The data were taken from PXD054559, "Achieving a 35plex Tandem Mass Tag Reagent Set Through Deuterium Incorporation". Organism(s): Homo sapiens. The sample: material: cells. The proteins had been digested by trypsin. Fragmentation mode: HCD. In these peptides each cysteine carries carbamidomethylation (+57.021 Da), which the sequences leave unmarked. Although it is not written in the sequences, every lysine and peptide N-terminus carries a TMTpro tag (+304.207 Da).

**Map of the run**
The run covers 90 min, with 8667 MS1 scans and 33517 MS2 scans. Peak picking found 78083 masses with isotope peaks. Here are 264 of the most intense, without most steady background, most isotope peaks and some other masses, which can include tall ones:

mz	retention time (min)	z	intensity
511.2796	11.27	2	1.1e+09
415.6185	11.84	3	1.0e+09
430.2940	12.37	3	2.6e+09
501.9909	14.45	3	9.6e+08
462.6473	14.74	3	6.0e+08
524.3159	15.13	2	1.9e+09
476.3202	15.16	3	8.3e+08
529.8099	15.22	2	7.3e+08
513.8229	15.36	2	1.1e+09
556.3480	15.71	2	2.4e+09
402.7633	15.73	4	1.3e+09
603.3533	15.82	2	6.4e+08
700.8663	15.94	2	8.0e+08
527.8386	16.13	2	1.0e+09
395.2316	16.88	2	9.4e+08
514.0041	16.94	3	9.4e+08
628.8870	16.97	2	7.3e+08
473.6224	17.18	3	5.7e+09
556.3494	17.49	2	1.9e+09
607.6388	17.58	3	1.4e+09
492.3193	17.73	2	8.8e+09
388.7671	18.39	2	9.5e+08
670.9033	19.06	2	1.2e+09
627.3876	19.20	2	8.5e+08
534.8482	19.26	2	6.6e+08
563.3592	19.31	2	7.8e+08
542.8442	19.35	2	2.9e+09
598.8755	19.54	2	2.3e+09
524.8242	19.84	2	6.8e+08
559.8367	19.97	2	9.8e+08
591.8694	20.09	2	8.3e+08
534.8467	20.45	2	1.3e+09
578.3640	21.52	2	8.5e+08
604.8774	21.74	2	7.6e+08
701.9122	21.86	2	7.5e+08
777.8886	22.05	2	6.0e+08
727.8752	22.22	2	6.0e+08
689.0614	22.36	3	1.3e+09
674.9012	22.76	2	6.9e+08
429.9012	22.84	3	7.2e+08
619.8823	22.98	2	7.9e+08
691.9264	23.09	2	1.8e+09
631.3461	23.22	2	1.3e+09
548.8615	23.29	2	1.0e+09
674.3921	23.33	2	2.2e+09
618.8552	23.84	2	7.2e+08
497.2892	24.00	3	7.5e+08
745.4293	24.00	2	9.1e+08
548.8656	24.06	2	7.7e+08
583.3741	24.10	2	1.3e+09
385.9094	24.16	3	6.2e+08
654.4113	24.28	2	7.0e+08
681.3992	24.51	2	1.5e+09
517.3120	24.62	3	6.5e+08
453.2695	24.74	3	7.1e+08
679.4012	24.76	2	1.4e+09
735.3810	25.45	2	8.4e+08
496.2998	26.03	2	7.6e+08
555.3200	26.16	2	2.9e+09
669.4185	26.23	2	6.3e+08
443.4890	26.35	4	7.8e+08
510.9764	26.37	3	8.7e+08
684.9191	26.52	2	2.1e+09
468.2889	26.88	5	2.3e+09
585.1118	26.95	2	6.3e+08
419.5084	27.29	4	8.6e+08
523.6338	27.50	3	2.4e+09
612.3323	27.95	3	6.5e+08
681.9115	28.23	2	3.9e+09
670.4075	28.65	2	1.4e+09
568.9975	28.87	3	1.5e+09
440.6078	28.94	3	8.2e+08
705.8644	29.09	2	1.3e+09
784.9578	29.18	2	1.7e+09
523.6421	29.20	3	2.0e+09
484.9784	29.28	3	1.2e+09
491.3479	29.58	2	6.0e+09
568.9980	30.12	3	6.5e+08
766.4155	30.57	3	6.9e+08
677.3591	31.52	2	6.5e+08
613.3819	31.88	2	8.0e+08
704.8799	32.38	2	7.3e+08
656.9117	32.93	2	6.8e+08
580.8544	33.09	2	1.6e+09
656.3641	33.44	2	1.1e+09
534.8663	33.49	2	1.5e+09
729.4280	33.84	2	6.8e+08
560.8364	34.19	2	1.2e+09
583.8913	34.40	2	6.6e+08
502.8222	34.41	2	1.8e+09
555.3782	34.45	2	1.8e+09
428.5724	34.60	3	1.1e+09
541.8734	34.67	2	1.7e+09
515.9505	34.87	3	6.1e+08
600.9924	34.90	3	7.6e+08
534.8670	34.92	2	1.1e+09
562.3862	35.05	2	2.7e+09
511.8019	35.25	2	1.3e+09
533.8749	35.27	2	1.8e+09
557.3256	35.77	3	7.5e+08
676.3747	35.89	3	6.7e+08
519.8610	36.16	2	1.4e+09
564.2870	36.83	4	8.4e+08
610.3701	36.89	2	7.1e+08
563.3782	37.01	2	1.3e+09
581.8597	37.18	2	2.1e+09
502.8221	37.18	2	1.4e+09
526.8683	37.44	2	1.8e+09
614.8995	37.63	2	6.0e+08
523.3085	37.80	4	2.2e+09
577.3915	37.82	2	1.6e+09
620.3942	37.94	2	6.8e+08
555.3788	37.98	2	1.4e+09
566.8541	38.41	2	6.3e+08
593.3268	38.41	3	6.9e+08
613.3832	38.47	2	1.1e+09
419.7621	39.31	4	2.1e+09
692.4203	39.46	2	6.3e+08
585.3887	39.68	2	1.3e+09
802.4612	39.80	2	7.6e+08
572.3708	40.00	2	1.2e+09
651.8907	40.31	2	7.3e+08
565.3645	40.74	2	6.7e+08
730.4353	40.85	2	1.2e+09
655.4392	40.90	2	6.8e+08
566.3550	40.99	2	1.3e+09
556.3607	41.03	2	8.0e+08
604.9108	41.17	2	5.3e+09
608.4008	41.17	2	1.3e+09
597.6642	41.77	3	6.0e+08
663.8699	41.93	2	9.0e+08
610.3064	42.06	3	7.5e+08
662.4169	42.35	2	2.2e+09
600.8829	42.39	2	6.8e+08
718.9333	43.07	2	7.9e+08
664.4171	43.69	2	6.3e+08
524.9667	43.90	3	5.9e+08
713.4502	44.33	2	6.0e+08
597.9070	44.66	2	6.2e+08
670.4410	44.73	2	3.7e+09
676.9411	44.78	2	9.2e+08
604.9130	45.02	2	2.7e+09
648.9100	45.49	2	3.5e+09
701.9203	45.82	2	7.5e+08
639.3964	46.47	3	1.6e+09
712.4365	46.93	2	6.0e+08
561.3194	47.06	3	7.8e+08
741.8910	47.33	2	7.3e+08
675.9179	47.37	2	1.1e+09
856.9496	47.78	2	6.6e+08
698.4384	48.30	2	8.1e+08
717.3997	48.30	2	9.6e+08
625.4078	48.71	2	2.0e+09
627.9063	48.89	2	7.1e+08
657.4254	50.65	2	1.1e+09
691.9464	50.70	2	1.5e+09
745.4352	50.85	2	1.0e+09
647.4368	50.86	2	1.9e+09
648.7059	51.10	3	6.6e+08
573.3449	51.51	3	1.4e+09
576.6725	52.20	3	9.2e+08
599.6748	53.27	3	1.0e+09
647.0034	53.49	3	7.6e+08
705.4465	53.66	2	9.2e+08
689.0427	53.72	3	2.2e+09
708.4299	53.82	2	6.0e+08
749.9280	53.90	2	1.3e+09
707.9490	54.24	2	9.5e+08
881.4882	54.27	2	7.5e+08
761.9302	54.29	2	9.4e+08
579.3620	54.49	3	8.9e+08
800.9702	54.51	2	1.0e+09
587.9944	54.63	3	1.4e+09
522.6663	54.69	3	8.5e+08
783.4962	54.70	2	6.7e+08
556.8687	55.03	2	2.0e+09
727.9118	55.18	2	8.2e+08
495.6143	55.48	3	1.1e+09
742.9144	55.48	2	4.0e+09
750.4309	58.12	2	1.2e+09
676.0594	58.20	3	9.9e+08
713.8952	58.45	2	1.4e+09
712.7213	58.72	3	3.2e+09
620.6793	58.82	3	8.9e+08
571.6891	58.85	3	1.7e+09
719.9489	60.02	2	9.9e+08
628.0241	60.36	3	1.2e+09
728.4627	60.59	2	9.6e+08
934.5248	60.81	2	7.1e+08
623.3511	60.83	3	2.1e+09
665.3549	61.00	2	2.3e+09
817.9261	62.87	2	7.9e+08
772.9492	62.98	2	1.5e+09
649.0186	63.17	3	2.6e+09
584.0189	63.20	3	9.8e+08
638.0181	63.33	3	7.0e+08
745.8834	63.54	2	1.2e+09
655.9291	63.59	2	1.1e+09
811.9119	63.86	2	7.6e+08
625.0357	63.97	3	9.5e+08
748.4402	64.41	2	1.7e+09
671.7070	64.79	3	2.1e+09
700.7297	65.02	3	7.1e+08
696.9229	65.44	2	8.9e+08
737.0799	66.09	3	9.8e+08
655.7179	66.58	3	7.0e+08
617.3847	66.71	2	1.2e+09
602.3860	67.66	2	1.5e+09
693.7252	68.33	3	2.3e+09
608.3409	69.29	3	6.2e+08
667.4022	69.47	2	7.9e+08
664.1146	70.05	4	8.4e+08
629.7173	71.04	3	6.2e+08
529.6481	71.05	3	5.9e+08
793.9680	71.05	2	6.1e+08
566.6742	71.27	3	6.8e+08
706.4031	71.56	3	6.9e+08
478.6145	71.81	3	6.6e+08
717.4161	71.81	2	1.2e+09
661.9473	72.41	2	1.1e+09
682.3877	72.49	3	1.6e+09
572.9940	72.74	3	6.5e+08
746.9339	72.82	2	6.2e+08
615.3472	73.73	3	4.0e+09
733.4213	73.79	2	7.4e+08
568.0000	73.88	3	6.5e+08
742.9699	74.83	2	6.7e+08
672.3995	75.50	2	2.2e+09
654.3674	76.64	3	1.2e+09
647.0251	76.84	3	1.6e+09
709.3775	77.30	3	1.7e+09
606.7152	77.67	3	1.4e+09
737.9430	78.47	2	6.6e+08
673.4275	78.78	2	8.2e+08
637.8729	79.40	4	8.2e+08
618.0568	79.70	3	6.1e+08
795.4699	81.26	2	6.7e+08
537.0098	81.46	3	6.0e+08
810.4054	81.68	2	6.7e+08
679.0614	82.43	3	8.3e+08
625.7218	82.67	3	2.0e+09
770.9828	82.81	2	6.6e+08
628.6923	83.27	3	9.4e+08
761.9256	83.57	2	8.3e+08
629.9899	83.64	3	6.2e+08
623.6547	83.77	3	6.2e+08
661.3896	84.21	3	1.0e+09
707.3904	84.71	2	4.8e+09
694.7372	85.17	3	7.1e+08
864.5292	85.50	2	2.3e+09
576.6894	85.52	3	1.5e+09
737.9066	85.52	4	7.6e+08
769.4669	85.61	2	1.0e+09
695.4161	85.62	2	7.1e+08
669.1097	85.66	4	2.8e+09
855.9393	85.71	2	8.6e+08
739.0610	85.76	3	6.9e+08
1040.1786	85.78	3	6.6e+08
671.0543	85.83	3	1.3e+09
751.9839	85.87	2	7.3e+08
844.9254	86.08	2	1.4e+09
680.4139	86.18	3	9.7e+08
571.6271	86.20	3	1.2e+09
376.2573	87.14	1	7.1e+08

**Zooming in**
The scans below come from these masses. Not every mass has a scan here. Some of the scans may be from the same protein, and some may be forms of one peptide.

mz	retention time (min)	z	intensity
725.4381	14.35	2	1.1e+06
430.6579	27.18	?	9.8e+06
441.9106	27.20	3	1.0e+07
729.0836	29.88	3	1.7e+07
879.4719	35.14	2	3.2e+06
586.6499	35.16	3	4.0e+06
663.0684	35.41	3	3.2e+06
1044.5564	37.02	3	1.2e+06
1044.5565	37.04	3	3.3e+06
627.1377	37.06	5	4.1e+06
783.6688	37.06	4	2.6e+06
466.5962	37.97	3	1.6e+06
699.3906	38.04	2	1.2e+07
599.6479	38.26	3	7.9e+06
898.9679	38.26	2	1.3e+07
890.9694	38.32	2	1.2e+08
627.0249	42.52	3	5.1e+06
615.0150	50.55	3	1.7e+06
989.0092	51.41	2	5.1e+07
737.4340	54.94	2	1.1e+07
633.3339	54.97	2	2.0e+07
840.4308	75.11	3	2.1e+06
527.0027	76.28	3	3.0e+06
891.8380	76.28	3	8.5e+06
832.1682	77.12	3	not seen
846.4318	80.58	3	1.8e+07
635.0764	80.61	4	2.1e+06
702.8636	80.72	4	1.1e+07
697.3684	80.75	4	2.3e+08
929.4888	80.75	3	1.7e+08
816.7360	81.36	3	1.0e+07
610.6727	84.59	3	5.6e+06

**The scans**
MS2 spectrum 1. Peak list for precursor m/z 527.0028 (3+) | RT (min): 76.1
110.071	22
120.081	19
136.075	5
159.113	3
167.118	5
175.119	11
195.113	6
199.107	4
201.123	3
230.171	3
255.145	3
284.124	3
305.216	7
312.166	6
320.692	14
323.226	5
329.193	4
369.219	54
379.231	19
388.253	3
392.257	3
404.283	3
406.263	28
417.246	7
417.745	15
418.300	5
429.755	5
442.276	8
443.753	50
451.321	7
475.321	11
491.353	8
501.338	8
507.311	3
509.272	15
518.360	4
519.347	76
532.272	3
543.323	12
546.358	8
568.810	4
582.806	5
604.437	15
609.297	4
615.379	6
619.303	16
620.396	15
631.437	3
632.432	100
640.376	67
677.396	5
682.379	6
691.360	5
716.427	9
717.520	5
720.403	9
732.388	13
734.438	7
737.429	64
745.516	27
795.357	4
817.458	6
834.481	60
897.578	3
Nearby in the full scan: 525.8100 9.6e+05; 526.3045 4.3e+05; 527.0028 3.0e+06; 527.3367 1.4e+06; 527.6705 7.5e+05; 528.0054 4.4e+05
Top candidate: TLLLPPPTLGPR - 0.99
From: Ras and Rab interactor-like protein (RINL, Q6ZS11)
Interpreted peaks: int. PP-CO at 167.118; y1 at 175.119; int. PP at 195.113; int. PT at 199.107; y2-NH3 at 255.145; whole tag at 305.216; y3-NH3 at 312.166; y6 2+ at 320.692; y3 at 329.193; y7 2+ at 369.219; b1 at 406.263; y8 2+ at 417.745; y4 at 442.276; a2 at 491.353; b2-H2O at 501.338; b2 at 519.347; y5 at 543.323; a3 at 604.437; b3 at 632.432; y6 at 640.376; a4 at 717.520; y7-NH3 at 720.403; y7 at 737.429; b4 at 745.516; y8-NH3 at 817.458; y8 at 834.481

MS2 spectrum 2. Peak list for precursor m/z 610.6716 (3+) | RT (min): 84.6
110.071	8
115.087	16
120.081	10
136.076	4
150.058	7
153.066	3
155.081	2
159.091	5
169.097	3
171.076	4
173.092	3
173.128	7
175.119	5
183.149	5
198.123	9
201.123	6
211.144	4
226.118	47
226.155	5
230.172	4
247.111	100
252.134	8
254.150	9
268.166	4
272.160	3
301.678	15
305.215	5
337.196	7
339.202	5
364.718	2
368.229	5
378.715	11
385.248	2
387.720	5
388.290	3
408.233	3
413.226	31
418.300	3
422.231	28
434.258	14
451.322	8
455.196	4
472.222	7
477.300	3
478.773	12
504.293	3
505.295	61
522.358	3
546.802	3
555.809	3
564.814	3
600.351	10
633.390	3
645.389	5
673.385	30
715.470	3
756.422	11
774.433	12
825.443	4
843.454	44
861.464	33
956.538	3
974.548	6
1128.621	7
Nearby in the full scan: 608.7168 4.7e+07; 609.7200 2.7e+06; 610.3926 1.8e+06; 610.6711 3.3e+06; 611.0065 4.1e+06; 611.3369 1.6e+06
Top candidate: EAPATSIATVLPQPM - 0.99
From: Protein NEDD1 (NEDD1, Q8NHV4)
Interpreted peaks: y1 at 150.058; int. AT-H2O at 155.081; int. AP at 169.097; int. AT at 173.092; int. SI-CO at 173.128; int. LP-CO at 183.149; int. PQ-CO at 198.123; int. SI at 201.123; int. LP at 211.144; int. PQ at 226.118; y2 at 247.111; int. SIA-H2O at 254.150; int. SIA at 272.160; whole tag at 305.215; int. LPQ at 339.202; int. IATV at 385.248; b1 at 434.258; y4-NH3 at 455.196; y4 at 472.222; a2 at 477.300; b2 at 505.295; a4 at 645.389; b4 at 673.385; b5-H2O at 756.422; b5 at 774.433; b6-H2O at 843.454; b6 at 861.464; b7-H2O at 956.538; b7 at 974.548; b9-H2O at 1128.621

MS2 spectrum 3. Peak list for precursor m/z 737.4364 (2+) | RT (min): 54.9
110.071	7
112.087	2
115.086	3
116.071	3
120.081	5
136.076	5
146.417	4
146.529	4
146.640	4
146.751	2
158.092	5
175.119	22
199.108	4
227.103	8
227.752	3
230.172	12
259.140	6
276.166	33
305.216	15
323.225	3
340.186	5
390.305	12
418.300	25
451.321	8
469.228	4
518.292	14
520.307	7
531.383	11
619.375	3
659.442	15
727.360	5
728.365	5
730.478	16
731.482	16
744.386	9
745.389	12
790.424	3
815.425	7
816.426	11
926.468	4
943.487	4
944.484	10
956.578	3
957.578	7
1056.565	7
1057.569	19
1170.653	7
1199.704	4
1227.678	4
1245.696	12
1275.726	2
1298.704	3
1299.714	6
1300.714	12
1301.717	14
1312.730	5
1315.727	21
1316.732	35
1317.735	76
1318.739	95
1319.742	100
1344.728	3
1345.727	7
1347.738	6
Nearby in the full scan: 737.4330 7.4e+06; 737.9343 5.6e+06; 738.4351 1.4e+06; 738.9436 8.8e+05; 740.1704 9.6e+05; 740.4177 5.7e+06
Top candidate: LLQAPELETR - 0.99
From: NAD(+) hydrolase SARM1 (SARM1, Q6SZW1)
Interpreted peaks: imm(R-NH3) at 112.087; y1-NH3 at 158.092; y1 at 175.119; y2-NH3 at 259.140; y2 at 276.166; whole tag at 305.216; int. PEL at 340.186; a1 at 390.305; b1 at 418.300; int. PELE at 469.228; y4 at 518.292; b2 at 531.383; b3 at 659.442; y6-NH3 at 727.360; b4 at 730.478; y6 at 744.386; y7 at 815.425; y8-NH3 at 926.468; y8 at 943.487; b6 at 956.578; y9 at 1056.565

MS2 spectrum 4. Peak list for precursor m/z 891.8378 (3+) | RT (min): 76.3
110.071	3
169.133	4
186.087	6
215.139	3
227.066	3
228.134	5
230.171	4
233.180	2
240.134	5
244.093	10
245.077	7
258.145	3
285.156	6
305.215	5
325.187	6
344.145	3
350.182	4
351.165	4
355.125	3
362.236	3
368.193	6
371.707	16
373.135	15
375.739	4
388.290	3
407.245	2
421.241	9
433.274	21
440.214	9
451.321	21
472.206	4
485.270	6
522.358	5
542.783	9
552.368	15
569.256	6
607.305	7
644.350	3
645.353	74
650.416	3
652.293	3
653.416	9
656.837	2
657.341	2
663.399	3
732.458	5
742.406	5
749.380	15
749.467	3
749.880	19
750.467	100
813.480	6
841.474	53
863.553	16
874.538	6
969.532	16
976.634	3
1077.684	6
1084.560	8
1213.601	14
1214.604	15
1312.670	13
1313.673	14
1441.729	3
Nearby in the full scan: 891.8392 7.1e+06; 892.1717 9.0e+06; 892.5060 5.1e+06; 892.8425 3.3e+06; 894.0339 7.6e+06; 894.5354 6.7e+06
Top candidate: GAPDPVQDEVQGVTLLPTTK - 0.99
From: Signal-induced proliferation-associated protein 1 (SIPA1, Q96FS4)
Interpreted peaks: int. QG at 186.087; int. TL at 215.139; int. DE-H2O at 227.066; int. VQ at 228.134; int. GVT-H2O at 240.134; int. QD at 244.093; int. DE at 245.077; int. GVT at 258.145; int. VQG at 285.156; whole tag at 305.215; int. PVQ at 325.187; int. DEV at 344.145; int. QDE-H2O at 355.125; b1 at 362.236; int. QDE at 373.135; y4 2+ at 375.739; b2 at 433.274; int. DPVQ at 440.214; y1 at 451.321; int. VQDE at 472.206; y2 at 552.368; int. PVQDE at 569.256; b4 at 645.353; int. PDPVQD at 652.293; y3 at 653.416; y4-H2O at 732.458; b5 at 742.406; y4 at 750.467; a6 at 813.480; b6 at 841.474; y5 at 863.553; b7 at 969.532; y6 at 976.634; y7 at 1077.684; b8 at 1084.560; b9 at 1213.601; b9 isotope at 1214.604; b10 at 1312.670; b10 isotope at 1313.673

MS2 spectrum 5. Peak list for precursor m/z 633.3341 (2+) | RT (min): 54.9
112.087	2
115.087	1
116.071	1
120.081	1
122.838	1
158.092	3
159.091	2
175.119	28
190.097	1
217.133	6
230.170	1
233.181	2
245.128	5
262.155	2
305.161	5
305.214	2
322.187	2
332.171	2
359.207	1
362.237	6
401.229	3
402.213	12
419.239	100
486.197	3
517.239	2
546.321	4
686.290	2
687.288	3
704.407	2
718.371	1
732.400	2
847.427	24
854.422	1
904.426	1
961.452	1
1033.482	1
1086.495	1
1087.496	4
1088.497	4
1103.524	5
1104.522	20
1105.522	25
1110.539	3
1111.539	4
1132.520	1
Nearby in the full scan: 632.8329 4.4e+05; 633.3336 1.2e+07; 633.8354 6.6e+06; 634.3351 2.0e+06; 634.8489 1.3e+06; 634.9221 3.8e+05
Top candidate: GPSWDPFR - 0.99
From: Heat shock protein beta-1 (HSPB1, P04792)
Interpreted peaks: imm(R-NH3) at 112.087; imm(F) at 120.081; y1-NH3 at 158.092; imm(W) at 159.091; y1 at 175.119; int. PF-CO at 217.133; int. PF at 245.128; y2-NH3 at 305.161; whole tag at 305.214; y2 at 322.187; b1 at 362.237; y3-H2O at 401.229; y3-NH3 at 402.213; y3 at 419.239; int. PSWD at 486.197; y4-NH3 at 517.239; b3 at 546.321; a4 at 704.407; b4 at 732.400; b5 at 847.427; y7 at 904.426

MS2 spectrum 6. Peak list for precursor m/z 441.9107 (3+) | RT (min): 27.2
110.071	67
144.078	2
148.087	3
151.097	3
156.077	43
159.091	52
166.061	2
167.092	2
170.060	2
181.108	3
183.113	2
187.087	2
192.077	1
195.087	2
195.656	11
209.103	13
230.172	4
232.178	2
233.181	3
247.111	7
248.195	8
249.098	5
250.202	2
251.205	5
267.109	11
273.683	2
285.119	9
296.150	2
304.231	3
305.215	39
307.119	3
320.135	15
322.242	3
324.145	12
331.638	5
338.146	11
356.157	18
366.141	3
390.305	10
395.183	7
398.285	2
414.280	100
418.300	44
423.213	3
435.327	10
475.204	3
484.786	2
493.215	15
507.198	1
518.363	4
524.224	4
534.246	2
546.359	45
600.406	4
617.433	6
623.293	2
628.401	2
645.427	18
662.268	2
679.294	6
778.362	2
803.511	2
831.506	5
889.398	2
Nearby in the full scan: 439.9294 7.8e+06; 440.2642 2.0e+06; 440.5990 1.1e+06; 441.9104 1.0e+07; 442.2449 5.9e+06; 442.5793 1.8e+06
Top candidate: IQVWHAEH - 0.99
From: Ezrin (EZR, P15311)
Interpreted peaks: imm(H) at 110.071; y1 at 156.077; imm(W) at 159.091; int. HA-CO at 181.108; int. HA at 209.103; y4 2+ at 247.111; y2-H2O at 267.109; y2 at 285.119; int. WH-CO at 296.150; whole tag at 305.215; int. WH at 324.145; y3-H2O at 338.146; y3 at 356.157; a1 at 390.305; int. WHA at 395.183; b1 at 418.300; int. VWH at 423.213; y4-H2O at 475.204; b5 2+ at 484.786; y4 at 493.215; a2 at 518.363; int. WHAE at 524.224; b2 at 546.359; a3 at 617.433; b3-NH3 at 628.401; b3 at 645.427; y5 at 679.294; y6 at 778.362; a4 at 803.511; b4 at 831.506; y7-NH3 at 889.398

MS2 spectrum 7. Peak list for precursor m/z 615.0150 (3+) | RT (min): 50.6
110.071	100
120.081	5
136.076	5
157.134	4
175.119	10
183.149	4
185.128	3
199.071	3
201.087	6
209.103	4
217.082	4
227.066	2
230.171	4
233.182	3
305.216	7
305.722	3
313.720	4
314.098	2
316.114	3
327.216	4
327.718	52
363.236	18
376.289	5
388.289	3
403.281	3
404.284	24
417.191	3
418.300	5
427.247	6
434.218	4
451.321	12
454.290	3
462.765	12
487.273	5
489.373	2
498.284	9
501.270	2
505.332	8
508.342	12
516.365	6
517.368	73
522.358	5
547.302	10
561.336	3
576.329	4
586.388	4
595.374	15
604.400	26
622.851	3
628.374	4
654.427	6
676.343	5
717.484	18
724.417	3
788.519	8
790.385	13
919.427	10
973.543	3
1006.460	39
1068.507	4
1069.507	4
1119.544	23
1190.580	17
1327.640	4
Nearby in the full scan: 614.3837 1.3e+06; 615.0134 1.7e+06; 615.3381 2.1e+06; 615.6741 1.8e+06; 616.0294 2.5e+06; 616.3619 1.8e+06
Top candidate: LSVIAEDSESGK - 0.99
From: Interleukin-10 receptor subunit beta (IL10RB, Q08334)
Interpreted peaks: whole tag at 305.216; b1 at 418.300; y1 at 451.321; b2 at 505.332; y2 at 508.342; b3-H2O at 586.388; y3 at 595.374; b3 at 604.400; b4 at 717.484; y4 at 724.417; b5 at 788.519

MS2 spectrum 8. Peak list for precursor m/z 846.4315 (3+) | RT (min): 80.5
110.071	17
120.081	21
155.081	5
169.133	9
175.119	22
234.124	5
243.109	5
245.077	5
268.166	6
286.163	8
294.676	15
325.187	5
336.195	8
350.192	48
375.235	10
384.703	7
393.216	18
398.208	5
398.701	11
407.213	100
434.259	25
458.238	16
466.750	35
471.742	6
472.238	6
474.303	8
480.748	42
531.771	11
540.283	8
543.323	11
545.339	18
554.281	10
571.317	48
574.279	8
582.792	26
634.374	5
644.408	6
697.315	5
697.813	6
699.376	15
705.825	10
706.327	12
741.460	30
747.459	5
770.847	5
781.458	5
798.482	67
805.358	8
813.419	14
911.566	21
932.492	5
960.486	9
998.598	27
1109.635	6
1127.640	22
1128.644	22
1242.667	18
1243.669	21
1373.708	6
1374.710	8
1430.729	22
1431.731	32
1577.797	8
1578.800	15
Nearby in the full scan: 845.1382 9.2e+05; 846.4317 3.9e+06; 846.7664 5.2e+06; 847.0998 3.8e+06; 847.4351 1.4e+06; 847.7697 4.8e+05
Top candidate: EHQNFFGMDESLGPVAVSLR - 0.99
From: Signal-induced proliferation-associated protein 1 (SIPA1, Q96FS4)
Interpreted peaks: imm(H) at 110.071; imm(F) at 120.081; int. GP at 155.081; y1 at 175.119; int. QN at 243.109; int. DE at 245.077; int. LGP at 268.166; b2 2+ at 286.163; int. GPVA at 325.187; b3 2+ at 350.192; y3 at 375.235; b4-H2O 2+ at 398.208; b4-NH3 2+ at 398.701; b4 2+ at 407.213; b1 at 434.259; b5-H2O 2+ at 471.742; b5-NH3 2+ at 472.238; y4 at 474.303; b5 2+ at 480.748; a2 at 543.323; y5 at 545.339; b6 2+ at 554.281; b2 at 571.317; b7-NH3 2+ at 574.279; b7 2+ at 582.792; y6 at 644.408; b9-NH3 2+ at 697.315; b9-NH3 2+ isotope at 697.813; b3 at 699.376; b9 2+ at 705.825; b9 2+ isotope at 706.327; y7 at 741.460; y8-NH3 at 781.458; y8 at 798.482; b4 at 813.419; y9 at 911.566; a5 at 932.492; b5 at 960.486; y10 at 998.598; y11-H2O at 1109.635; y11 at 1127.640; y11 isotope at 1128.644; y12 at 1242.667; y12 isotope at 1243.669; y13 at 1373.708; y13 isotope at 1374.710; y14 at 1430.729; y14 isotope at 1431.731; y15 at 1577.797

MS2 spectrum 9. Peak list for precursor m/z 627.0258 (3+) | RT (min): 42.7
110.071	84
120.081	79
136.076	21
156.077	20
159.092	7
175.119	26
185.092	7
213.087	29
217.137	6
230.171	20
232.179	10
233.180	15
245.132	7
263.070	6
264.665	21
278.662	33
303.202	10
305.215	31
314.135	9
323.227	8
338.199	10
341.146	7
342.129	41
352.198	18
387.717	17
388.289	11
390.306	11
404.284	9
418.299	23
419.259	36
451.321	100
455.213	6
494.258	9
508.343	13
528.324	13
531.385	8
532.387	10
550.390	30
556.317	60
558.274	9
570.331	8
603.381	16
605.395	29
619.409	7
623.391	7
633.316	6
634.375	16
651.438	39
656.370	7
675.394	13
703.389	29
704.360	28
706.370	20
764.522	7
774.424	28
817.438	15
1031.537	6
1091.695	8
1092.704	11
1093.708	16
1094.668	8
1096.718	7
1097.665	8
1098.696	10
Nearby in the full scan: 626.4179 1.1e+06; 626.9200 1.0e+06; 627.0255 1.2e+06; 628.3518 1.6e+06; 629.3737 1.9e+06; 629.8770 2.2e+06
Top candidate: NHFAPDELTVK - 0.99
From: Heat shock protein beta-1 (HSPB1, P04792)
Interpreted peaks: imm(H) at 110.071; imm(F) at 120.081; int. PD-CO at 185.092; int. PD at 213.087; b2 2+ at 278.662; whole tag at 305.215; int. PDE at 342.129; b3 2+ at 352.198; b4 2+ at 387.717; b1 at 419.259; y1 at 451.321; int. PDEL at 455.213; a2 at 528.324; y2 at 550.390; b2 at 556.317; b7 2+ at 558.274; y3 at 651.438; a3 at 675.394; b3 at 703.389; b10-NH3 2+ at 706.370; y4 at 764.522; b4 at 774.424

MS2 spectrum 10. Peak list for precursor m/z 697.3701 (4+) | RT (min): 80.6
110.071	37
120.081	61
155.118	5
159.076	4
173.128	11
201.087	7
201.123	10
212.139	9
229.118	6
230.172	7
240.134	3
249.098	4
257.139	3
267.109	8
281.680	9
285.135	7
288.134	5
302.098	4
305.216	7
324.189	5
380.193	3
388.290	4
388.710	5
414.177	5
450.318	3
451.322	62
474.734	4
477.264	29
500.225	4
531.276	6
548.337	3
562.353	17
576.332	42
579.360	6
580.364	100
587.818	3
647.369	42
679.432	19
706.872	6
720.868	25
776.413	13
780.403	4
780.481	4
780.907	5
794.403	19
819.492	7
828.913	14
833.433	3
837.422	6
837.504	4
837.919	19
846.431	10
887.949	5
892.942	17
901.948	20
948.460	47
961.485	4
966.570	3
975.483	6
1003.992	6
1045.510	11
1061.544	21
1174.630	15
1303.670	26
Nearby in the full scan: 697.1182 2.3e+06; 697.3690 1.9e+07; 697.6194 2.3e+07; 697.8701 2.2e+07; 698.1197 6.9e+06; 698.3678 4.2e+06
Top candidate: GDVAEGDLIEHFSQFGTVEK - 0.99
From: Heterogeneous nuclear ribonucleoprotein A0 (HNRNPA0, Q13151)
Interpreted peaks: imm(H) at 110.071; imm(F) at 120.081; int. GT at 159.076; int. TV-CO at 173.128; int. AE at 201.087; int. TV at 201.123; int. DL at 229.118; int. EH-H2O at 249.098; int. HF-CO at 257.139; int. EH at 267.109; y2-H2O 2+ at 281.680; int. HF at 285.135; int. EGD at 302.098; whole tag at 305.216; int. IEH at 380.193; int. EHF at 414.177; y1 at 451.322; b2 at 477.264; int. HFSQ at 500.225; a3 at 548.337; y2-H2O at 562.353; b3 at 576.332; y2 at 580.364; b4 at 647.369; y3 at 679.432; b11 2+ at 720.868; b5 at 776.413; y4 at 780.481; b12 2+ at 794.403; y5-H2O at 819.492; b13-H2O 2+ at 828.913; b6 at 833.433; y5 at 837.504; b13 2+ at 837.919; b14-H2O 2+ at 892.942; b14 2+ at 901.948; b7 at 948.460; b15 2+ at 975.483; b16 2+ at 1003.992; b17-H2O 2+ at 1045.510; b8 at 1061.544; b9 at 1174.630; b10 at 1303.670

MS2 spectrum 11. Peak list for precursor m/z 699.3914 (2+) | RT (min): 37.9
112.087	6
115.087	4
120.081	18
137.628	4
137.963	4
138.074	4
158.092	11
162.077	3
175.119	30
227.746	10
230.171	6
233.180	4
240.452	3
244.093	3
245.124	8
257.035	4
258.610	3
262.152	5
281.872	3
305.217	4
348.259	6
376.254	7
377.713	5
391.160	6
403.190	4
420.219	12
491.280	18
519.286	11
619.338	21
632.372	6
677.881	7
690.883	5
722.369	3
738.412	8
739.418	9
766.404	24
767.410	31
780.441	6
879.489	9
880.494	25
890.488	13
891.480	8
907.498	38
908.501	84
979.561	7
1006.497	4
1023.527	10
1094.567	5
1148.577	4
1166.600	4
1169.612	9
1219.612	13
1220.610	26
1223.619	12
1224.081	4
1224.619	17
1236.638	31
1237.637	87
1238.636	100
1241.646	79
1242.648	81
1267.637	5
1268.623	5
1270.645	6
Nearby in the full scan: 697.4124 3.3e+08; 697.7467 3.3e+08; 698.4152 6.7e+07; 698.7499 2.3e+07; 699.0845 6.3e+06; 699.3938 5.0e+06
Top candidate: ADQFLVGTSR - 0.99
From: Echinoderm microtubule-associated protein-like 4 (EML4, Q9HC35)
Interpreted peaks: imm(R-NH3) at 112.087; imm(F) at 120.081; y1-NH3 at 158.092; y1 at 175.119; y2-NH3 at 245.124; y2 at 262.152; whole tag at 305.217; a1 at 348.259; b1 at 376.254; int. DQF at 391.160; y4-NH3 at 403.190; y4 at 420.219; b2 at 491.280; y5 at 519.286; b3 at 619.338; y6 at 632.372; precursor-NH3 2+ at 690.883; a4 at 738.412; b4 at 766.404; b5 at 879.489; y8 at 907.498

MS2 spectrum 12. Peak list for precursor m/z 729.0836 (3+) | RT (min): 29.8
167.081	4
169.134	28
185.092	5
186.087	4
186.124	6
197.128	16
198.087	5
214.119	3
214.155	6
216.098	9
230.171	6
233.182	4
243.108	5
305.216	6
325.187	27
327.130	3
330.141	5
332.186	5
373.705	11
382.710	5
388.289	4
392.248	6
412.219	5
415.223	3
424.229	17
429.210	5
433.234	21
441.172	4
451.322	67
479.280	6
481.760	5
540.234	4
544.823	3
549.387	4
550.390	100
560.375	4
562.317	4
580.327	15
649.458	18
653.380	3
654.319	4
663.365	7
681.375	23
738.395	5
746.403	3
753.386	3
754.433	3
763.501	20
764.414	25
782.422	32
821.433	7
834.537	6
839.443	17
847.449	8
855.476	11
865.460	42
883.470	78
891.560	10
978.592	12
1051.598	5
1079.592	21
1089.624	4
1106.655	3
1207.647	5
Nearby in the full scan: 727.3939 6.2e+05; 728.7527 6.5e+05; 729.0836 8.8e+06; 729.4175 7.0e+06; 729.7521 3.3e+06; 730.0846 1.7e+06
Top candidate: SSTTTTPVQSGANVVK - 0.99
From: Transcription factor Sp2 (SP2, Q02086)
Interpreted peaks: int. PV-CO at 169.134; int. AN at 186.087; int. NV-CO at 186.124; int. PV at 197.128; int. QS-H2O at 198.087; int. NV at 214.119; int. QS at 216.098; int. GAN at 243.108; whole tag at 305.216; int. PVQ at 325.187; int. SGAN at 330.141; b1 at 392.248; int. PVQS at 412.219; y1 at 451.322; b2 at 479.280; y8-H2O 2+ at 544.823; y2 at 550.390; b3-H2O at 562.317; b3 at 580.327; y3 at 649.458; a4 at 653.380; b4-H2O at 663.365; b4 at 681.375; a5 at 754.433; y4 at 763.501; b5-H2O at 764.414; b5 at 782.422; y5 at 834.537; a6 at 855.476; b6-H2O at 865.460; b6 at 883.470; y6 at 891.560; y7 at 978.592; a8 at 1051.598; b8 at 1079.592; y8-NH3 at 1089.624; y8 at 1106.655; b9 at 1207.647

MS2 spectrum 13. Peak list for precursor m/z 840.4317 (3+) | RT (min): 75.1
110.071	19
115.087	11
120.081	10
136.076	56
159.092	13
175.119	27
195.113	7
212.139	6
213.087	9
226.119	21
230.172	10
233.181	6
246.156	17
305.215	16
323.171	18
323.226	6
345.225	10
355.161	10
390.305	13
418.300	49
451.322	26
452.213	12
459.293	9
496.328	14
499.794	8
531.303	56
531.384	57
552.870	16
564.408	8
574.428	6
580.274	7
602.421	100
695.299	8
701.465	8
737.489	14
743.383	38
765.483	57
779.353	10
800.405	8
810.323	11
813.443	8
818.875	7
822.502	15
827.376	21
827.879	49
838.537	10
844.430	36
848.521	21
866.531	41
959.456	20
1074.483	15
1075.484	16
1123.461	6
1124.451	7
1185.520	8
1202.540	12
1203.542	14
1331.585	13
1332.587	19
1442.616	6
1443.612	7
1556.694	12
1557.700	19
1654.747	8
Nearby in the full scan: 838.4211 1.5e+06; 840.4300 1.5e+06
Top candidate: LLAYTPPQEQDDTPDWVAR - 0.99
From: Amidophosphoribosyltransferase (PPAT, Q06203)
Interpreted peaks: imm(Y) at 136.076; imm(W) at 159.092; y1 at 175.119; int. PP at 195.113; int. PD at 213.087; int. PQ at 226.119; y2 at 246.156; whole tag at 305.215; int. PPQ at 323.171; y3 at 345.225; int. PQE at 355.161; a1 at 390.305; b1 at 418.300; int. PPQE at 452.213; y4 at 531.303; b2 at 531.384; a3 at 574.428; int. PPQEQ at 580.274; b3 at 602.421; int. PPQEQD at 695.299; a4 at 737.489; y6 at 743.383; b4 at 765.483; y14 2+ at 827.376; a5 at 838.537; y7 at 844.430; b5-H2O at 848.521; b5 at 866.531; y8 at 959.456; y9 at 1074.483; y9 isotope at 1075.484; y10-NH3 at 1185.520; y10 at 1202.540; y10 isotope at 1203.542; y11 at 1331.585; y11 isotope at 1332.587; y12-NH3 at 1442.616; y12-NH3 isotope at 1443.612; y13 at 1556.694; y13 isotope at 1557.700

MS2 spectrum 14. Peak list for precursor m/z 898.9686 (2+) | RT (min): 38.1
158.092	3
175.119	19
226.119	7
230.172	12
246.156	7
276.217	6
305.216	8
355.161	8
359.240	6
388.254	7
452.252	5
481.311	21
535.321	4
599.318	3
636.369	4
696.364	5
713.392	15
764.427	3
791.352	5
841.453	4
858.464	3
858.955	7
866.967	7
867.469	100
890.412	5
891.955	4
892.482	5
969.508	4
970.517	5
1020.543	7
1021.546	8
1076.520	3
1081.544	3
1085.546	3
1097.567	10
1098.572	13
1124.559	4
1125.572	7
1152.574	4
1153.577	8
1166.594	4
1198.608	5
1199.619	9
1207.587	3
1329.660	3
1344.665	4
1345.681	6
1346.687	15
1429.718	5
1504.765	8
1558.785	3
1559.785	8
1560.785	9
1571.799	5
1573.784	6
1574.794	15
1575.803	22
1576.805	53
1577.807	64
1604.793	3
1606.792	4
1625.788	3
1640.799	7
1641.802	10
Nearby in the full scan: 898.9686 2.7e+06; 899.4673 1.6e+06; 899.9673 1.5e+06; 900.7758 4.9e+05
Top candidate: M(+15.99)FTQQQPQELAR - 0.90
From: BTB/POZ domain-containing protein KCTD12 (KCTD12, Q96CX2)
Interpreted peaks: y1-NH3 at 158.092; y1 at 175.119; y2 at 246.156; whole tag at 305.216; y3 at 359.240; b1 at 452.252; b2-CH4SO at 535.321; b2 at 599.318; b3-CH4SO at 636.369; y6-NH3 at 696.364; y6 at 713.392; b4-CH4SO at 764.427; y7 at 841.453; precursor-CH4SO 2+ at 866.967; b5-CH4SO at 892.482; y8 at 969.508; b6-CH4SO at 1020.543; b6-CH4SO isotope at 1021.546; y9 at 1097.567; y9 isotope at 1098.572; y10 at 1198.608; y11 at 1345.681; b11-H2O at 1604.793

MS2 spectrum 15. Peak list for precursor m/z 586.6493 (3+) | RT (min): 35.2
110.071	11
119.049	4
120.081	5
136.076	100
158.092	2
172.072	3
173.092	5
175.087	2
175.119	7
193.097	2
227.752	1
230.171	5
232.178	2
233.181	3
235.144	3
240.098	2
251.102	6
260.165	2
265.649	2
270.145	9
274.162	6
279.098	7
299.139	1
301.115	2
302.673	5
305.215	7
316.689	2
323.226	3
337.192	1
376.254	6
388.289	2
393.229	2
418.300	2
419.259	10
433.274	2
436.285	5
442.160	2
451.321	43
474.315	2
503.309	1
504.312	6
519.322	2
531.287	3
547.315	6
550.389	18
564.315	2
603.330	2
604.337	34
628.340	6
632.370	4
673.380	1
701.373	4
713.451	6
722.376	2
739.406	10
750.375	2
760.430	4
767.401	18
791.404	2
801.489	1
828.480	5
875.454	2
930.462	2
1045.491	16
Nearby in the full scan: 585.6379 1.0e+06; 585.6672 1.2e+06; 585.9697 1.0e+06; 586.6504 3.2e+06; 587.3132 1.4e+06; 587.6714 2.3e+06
Top candidate: NQGYYDYVK - 0.99
From: 2-oxoglutarate dehydrogenase complex component E1 (OGDH, Q02218)
Interpreted peaks: imm(Y) at 136.076; int. YD-CO at 251.102; int. YD at 279.098; whole tag at 305.215; b1 at 419.259; int. YYD at 442.160; y1 at 451.321; a2 at 519.322; b2 at 547.315; y2 at 550.389; b3 at 604.337; y3 at 713.451; a4 at 739.406; b4-NH3 at 750.375; b4 at 767.401; y4 at 828.480; b5 at 930.462; b6 at 1045.491

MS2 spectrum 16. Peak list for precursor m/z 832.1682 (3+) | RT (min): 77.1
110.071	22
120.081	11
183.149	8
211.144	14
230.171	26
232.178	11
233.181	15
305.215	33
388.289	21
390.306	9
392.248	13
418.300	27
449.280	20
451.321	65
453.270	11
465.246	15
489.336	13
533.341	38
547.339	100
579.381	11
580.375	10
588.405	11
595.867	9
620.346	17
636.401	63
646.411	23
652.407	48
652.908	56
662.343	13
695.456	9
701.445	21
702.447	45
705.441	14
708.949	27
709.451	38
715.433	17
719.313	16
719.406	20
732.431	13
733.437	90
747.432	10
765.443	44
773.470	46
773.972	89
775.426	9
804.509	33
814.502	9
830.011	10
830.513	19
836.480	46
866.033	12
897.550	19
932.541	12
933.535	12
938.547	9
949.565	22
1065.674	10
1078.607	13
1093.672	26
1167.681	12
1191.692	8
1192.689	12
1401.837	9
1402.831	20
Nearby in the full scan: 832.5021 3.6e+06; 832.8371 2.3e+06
Top candidate: CKPVPLLELAEGQK - 0.99
From: Protein NEDD1 (NEDD1, Q8NHV4)
Interpreted peaks: int. PL-CO at 183.149; int. PL at 211.144; whole tag at 305.215; b2 2+ at 449.280; y1 at 451.321; int. PLLE at 453.270; b1 at 465.246; b4 2+ at 547.339; y2 at 579.381; b5 2+ at 595.867; y3 at 636.401; b6 2+ at 652.407; b6 2+ isotope at 652.908; b7 2+ at 708.949; b7 2+ isotope at 709.451; y4-H2O at 747.432; y4 at 765.443; b8 2+ at 773.470; b9 2+ at 830.011; y5 at 836.480; b2 at 897.550; y6-NH3 at 932.541; y6 at 949.565; a4 at 1065.674; y7 at 1078.607; b4 at 1093.672; y8 at 1191.692; y8 isotope at 1192.689; y10 at 1401.837

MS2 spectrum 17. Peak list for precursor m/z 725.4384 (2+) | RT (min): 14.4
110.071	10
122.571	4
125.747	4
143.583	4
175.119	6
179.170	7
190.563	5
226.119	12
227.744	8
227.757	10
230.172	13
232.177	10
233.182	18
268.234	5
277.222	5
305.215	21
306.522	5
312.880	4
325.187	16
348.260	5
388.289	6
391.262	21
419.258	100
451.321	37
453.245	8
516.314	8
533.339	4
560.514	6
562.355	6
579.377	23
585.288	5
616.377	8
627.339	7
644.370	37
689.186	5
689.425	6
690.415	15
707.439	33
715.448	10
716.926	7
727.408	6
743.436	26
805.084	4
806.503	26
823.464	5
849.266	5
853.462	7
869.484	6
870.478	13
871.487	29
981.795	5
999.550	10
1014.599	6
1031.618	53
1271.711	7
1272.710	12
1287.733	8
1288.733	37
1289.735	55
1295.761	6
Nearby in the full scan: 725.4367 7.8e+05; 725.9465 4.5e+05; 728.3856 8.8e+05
Top candidate: NPQVQQK - 0.99
From: 1,25-dihydroxyvitamin D(3) 24-hydroxylase, mitochondrial (CYP24A1, Q07973)
Interpreted peaks: int. PQ at 226.119; whole tag at 305.215; int. PQV at 325.187; a1 at 391.262; b1 at 419.258; y1 at 451.321; int. PQVQ at 453.245; b2 at 516.314; y2-NH3 at 562.355; y2 at 579.377; a3 at 616.377; b3-NH3 at 627.339; b3 at 644.370; y3-H2O at 689.425; y3-NH3 at 690.415; y3 at 707.439; a4 at 715.448; precursor-NH3 2+ at 716.926; b4 at 743.436; y4 at 806.503; b5 at 871.487; b6 at 999.550; y6-NH3 at 1014.599; y6 at 1031.618

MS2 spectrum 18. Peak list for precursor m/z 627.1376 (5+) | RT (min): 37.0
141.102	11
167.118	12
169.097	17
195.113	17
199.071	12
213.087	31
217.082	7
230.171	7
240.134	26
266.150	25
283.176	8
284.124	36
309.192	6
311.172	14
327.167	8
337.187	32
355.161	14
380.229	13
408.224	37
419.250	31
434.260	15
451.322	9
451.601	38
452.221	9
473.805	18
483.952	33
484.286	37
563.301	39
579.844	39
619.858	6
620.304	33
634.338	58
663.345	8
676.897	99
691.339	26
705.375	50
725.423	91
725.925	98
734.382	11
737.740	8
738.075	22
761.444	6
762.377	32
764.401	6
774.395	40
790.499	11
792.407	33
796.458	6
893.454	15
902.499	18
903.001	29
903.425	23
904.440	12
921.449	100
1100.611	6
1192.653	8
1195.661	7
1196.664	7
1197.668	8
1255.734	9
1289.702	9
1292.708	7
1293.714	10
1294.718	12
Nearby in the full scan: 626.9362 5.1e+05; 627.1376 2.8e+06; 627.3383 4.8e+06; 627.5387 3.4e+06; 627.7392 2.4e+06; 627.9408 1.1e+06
Top candidate: EEAASEPPAAAPDAAPPPPDRPIEK - 0.99
From: Protein CASC3 (CASC3, O15234)
Interpreted peaks: int. PA-CO at 141.102; int. PP-CO at 167.118; int. PA at 169.097; int. PP at 195.113; int. SE-H2O at 199.071; int. PD at 213.087; int. SE at 217.082; int. PAA at 240.134; int. PPA at 266.150; int. APD at 284.124; int. PAAA at 311.172; int. PPAA at 337.187; int. AAPD at 355.161; int. PPAAA at 408.224; y8 3+ at 419.250; b1 at 434.260; y1 at 451.322; y9 3+ at 451.601; y5 2+ at 473.805; y10 3+ at 483.952; y10 3+ isotope at 484.286; b2 at 563.301; y7 2+ at 579.844; y8-NH3 2+ at 619.858; b3 at 634.338; y9 2+ at 676.897; b4 at 705.375; y10 2+ at 725.423; y10 2+ isotope at 725.925; y19 3+ at 737.740; b5-H2O at 774.395; y4 at 790.499; b5 at 792.407; y12 2+ at 796.458; a6 at 893.454; y14 2+ at 902.499; y14 2+ isotope at 903.001; b6 at 921.449; y8 at 1255.734

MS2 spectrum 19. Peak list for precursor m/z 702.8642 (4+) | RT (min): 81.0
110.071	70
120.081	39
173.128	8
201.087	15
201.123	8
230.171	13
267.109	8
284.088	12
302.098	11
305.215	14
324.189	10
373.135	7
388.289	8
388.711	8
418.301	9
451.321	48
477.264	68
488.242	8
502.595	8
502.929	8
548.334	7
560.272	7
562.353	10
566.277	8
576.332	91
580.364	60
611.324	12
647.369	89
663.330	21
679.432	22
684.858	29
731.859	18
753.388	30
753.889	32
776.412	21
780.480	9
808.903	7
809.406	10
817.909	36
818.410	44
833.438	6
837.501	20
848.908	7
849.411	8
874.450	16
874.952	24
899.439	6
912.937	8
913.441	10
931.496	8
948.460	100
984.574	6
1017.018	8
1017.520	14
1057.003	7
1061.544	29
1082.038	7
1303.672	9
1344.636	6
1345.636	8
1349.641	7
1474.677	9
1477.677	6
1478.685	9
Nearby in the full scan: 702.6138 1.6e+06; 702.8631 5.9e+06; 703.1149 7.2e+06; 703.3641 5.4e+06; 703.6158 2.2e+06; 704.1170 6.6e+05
Top candidate: none found

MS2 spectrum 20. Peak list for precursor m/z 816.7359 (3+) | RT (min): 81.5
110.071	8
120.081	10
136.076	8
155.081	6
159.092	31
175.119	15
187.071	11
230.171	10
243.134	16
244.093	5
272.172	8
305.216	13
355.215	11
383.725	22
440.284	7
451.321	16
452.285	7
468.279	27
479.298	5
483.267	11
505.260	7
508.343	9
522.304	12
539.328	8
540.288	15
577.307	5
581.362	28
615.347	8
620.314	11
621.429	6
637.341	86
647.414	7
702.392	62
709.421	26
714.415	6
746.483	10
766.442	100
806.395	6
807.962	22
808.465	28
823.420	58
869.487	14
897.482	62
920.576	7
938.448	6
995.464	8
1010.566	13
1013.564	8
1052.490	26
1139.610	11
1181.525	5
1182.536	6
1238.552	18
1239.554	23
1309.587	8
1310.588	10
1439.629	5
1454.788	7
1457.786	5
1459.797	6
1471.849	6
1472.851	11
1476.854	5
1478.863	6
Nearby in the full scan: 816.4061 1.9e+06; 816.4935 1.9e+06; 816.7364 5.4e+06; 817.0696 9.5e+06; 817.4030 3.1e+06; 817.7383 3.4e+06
Top candidate: YLQGMLEAGEGGDWPGPGGPR - 0.99
From: PDZ and LIM domain protein 4 (PDLIM4, P50479)
Interpreted peaks: imm(Y) at 136.076; int. PG at 155.081; imm(W) at 159.092; y1 at 175.119; int. GE at 187.071; int. LE at 243.134; int. GEG at 244.093; y2 at 272.172; whole tag at 305.216; a1 at 440.284; b1 at 468.279; y5 at 483.267; y6 at 540.288; b2 at 581.362; y7-NH3 at 620.314; y7 at 637.341; b3 at 709.421; b4 at 766.442; y8-NH3 at 806.395; y8 at 823.420; a5 at 869.487; b5 at 897.482; y9 at 938.448; y10 at 995.464; b6 at 1010.566; y11 at 1052.490; b7 at 1139.610; y12 at 1181.525; y12 isotope at 1182.536; y13 at 1238.552; y13 isotope at 1239.554; y14 at 1309.587; y14 isotope at 1310.588

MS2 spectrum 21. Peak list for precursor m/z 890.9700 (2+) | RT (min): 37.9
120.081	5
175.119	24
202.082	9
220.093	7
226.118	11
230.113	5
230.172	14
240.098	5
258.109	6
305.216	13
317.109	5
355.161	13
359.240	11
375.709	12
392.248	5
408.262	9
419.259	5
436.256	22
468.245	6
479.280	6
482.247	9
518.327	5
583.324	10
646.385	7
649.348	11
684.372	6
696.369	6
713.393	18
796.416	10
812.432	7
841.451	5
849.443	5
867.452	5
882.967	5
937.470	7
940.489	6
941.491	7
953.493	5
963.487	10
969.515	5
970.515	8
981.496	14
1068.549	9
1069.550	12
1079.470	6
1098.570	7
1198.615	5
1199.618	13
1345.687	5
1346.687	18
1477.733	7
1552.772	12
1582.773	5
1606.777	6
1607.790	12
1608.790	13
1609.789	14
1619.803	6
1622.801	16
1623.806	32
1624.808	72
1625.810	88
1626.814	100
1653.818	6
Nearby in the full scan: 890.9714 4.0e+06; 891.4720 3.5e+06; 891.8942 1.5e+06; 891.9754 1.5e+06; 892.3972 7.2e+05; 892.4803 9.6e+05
Relative to scan 14, this peptide measures about 16.00 Da lighter. The peaks in common include that scan's y1, y3, y6, y7, y8, y10 and y11. Moved by the same mass: that scan's b1 to 436.256, b2 to 583.324.
Top candidate: MFTQQQPQELAR - 0.99
From: BTB/POZ domain-containing protein KCTD12 (KCTD12, Q96CX2)
Interpreted peaks: imm(F) at 120.081; y1 at 175.119; whole tag at 305.216; y3 at 359.240; a1 at 408.262; b1 at 436.256; b2 at 583.324; b3 at 684.372; y6-NH3 at 696.369; y6 at 713.393; b4 at 812.432; y7 at 841.451; b5 at 940.489; y8 at 969.515; b6 at 1068.549; y10 at 1198.615; y11 at 1345.687

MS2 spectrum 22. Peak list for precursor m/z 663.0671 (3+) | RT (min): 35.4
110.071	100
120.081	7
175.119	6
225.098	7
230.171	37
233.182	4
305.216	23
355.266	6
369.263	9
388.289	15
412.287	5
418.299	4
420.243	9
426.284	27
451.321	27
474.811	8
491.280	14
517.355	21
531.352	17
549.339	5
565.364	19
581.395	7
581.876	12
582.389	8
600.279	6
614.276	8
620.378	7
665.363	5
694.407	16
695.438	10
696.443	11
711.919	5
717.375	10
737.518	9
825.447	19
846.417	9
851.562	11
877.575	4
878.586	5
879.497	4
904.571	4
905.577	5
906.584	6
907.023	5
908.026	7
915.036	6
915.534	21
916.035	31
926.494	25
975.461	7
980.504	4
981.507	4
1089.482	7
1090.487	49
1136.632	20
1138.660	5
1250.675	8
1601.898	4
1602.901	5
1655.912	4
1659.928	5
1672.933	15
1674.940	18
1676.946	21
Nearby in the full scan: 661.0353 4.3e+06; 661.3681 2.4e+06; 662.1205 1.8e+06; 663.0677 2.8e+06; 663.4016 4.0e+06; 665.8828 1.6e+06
Top candidate: KNPLTMENK - 0.99
From: Zinc finger MYM-type protein 2 (ZMYM2, Q9UBW7)
Interpreted peaks: whole tag at 305.216; b1 2+ at 369.263; b2 2+ at 426.284; y1 at 451.321; b3 2+ at 474.811; b4 2+ at 531.352; y2 at 565.364; b5 2+ at 581.876; y3 at 694.407; b7 2+ at 711.919; b1 at 737.518; y4 at 825.447; b2 at 851.562; y5 at 926.494; y7 at 1136.632; y8 at 1250.675

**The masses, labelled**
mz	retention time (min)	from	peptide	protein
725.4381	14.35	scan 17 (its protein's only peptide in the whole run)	NPQVQQK	CYP24A1 (rests on one peptide)
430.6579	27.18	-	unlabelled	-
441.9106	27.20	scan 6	IQVWHAEH	EZR
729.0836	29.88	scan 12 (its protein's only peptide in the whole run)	SSTTTTPVQSGANVVK	SP2 (rests on one peptide)
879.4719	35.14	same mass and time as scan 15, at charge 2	NQGYYDYVK	OGDH
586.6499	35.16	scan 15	NQGYYDYVK	OGDH
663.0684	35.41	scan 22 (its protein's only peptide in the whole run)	KNPLTMENK	ZMYM2 (rests on one peptide)
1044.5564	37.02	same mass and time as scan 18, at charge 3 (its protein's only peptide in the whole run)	EEAASEPPAAAPDAAPPPPDRPIEK	CASC3 (rests on one peptide)
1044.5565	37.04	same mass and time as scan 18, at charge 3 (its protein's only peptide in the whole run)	EEAASEPPAAAPDAAPPPPDRPIEK	CASC3 (rests on one peptide)
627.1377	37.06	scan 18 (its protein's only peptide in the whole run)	EEAASEPPAAAPDAAPPPPDRPIEK	CASC3 (rests on one peptide)
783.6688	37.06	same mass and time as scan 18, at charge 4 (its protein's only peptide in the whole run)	EEAASEPPAAAPDAAPPPPDRPIEK	CASC3 (rests on one peptide)
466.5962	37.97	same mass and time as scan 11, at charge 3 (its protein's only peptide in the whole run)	ADQFLVGTSR	EML4 (rests on one peptide)
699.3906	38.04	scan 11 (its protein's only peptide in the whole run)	ADQFLVGTSR	EML4 (rests on one peptide)
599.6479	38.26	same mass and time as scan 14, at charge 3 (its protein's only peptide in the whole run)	M(+15.99)FTQQQPQELAR	KCTD12 (rests on one peptide)
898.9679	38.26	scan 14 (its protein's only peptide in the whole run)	M(+15.99)FTQQQPQELAR	KCTD12 (rests on one peptide)
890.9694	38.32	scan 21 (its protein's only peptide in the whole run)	MFTQQQPQELAR	KCTD12 (rests on one peptide)
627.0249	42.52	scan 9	NHFAPDELTVK	HSPB1
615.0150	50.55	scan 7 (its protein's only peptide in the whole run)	LSVIAEDSESGK	IL10RB (rests on one peptide)
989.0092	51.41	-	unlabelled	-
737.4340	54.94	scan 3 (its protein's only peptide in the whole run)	LLQAPELETR	SARM1 (rests on one peptide)
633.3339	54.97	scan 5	GPSWDPFR	HSPB1
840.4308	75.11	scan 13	LLAYTPPQEQDDTPDWVAR	PPAT
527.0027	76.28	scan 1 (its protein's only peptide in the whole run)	TLLLPPPTLGPR	RINL (rests on one peptide)
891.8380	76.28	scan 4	GAPDPVQDEVQGVTLLPTTK	SIPA1
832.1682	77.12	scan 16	CKPVPLLELAEGQK	NEDD1
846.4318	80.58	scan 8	EHQNFFGMDESLGPVAVSLR	SIPA1
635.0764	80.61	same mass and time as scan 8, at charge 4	EHQNFFGMDESLGPVAVSLR	SIPA1
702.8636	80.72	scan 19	unlabelled	-
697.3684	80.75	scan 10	GDVAEGDLIEHFSQFGTVEK	HNRNPA0
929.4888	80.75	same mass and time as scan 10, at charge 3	GDVAEGDLIEHFSQFGTVEK	HNRNPA0
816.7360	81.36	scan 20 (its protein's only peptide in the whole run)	YLQGMLEAGEGGDWPGPGGPR	PDLIM4 (rests on one peptide)
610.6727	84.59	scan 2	EAPATSIATVLPQPM	NEDD1

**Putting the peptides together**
- Scans 2 and 16: 2 peptides of Protein NEDD1 (NEDD1, Q8NHV4). These scans cover residues 66-79 and 343-357 of its 660 residues.
- Scans 4 and 8: 2 peptides of Signal-induced proliferation-associated protein 1 (SIPA1, Q96FS4). These scans cover residues 227-246 and 786-805 of its 1042 residues.
- Scans 5 and 9: 2 peptides of Heat shock protein beta-1 (HSPB1, P04792). These scans cover residues 13-20 and 102-112 of its 205 residues.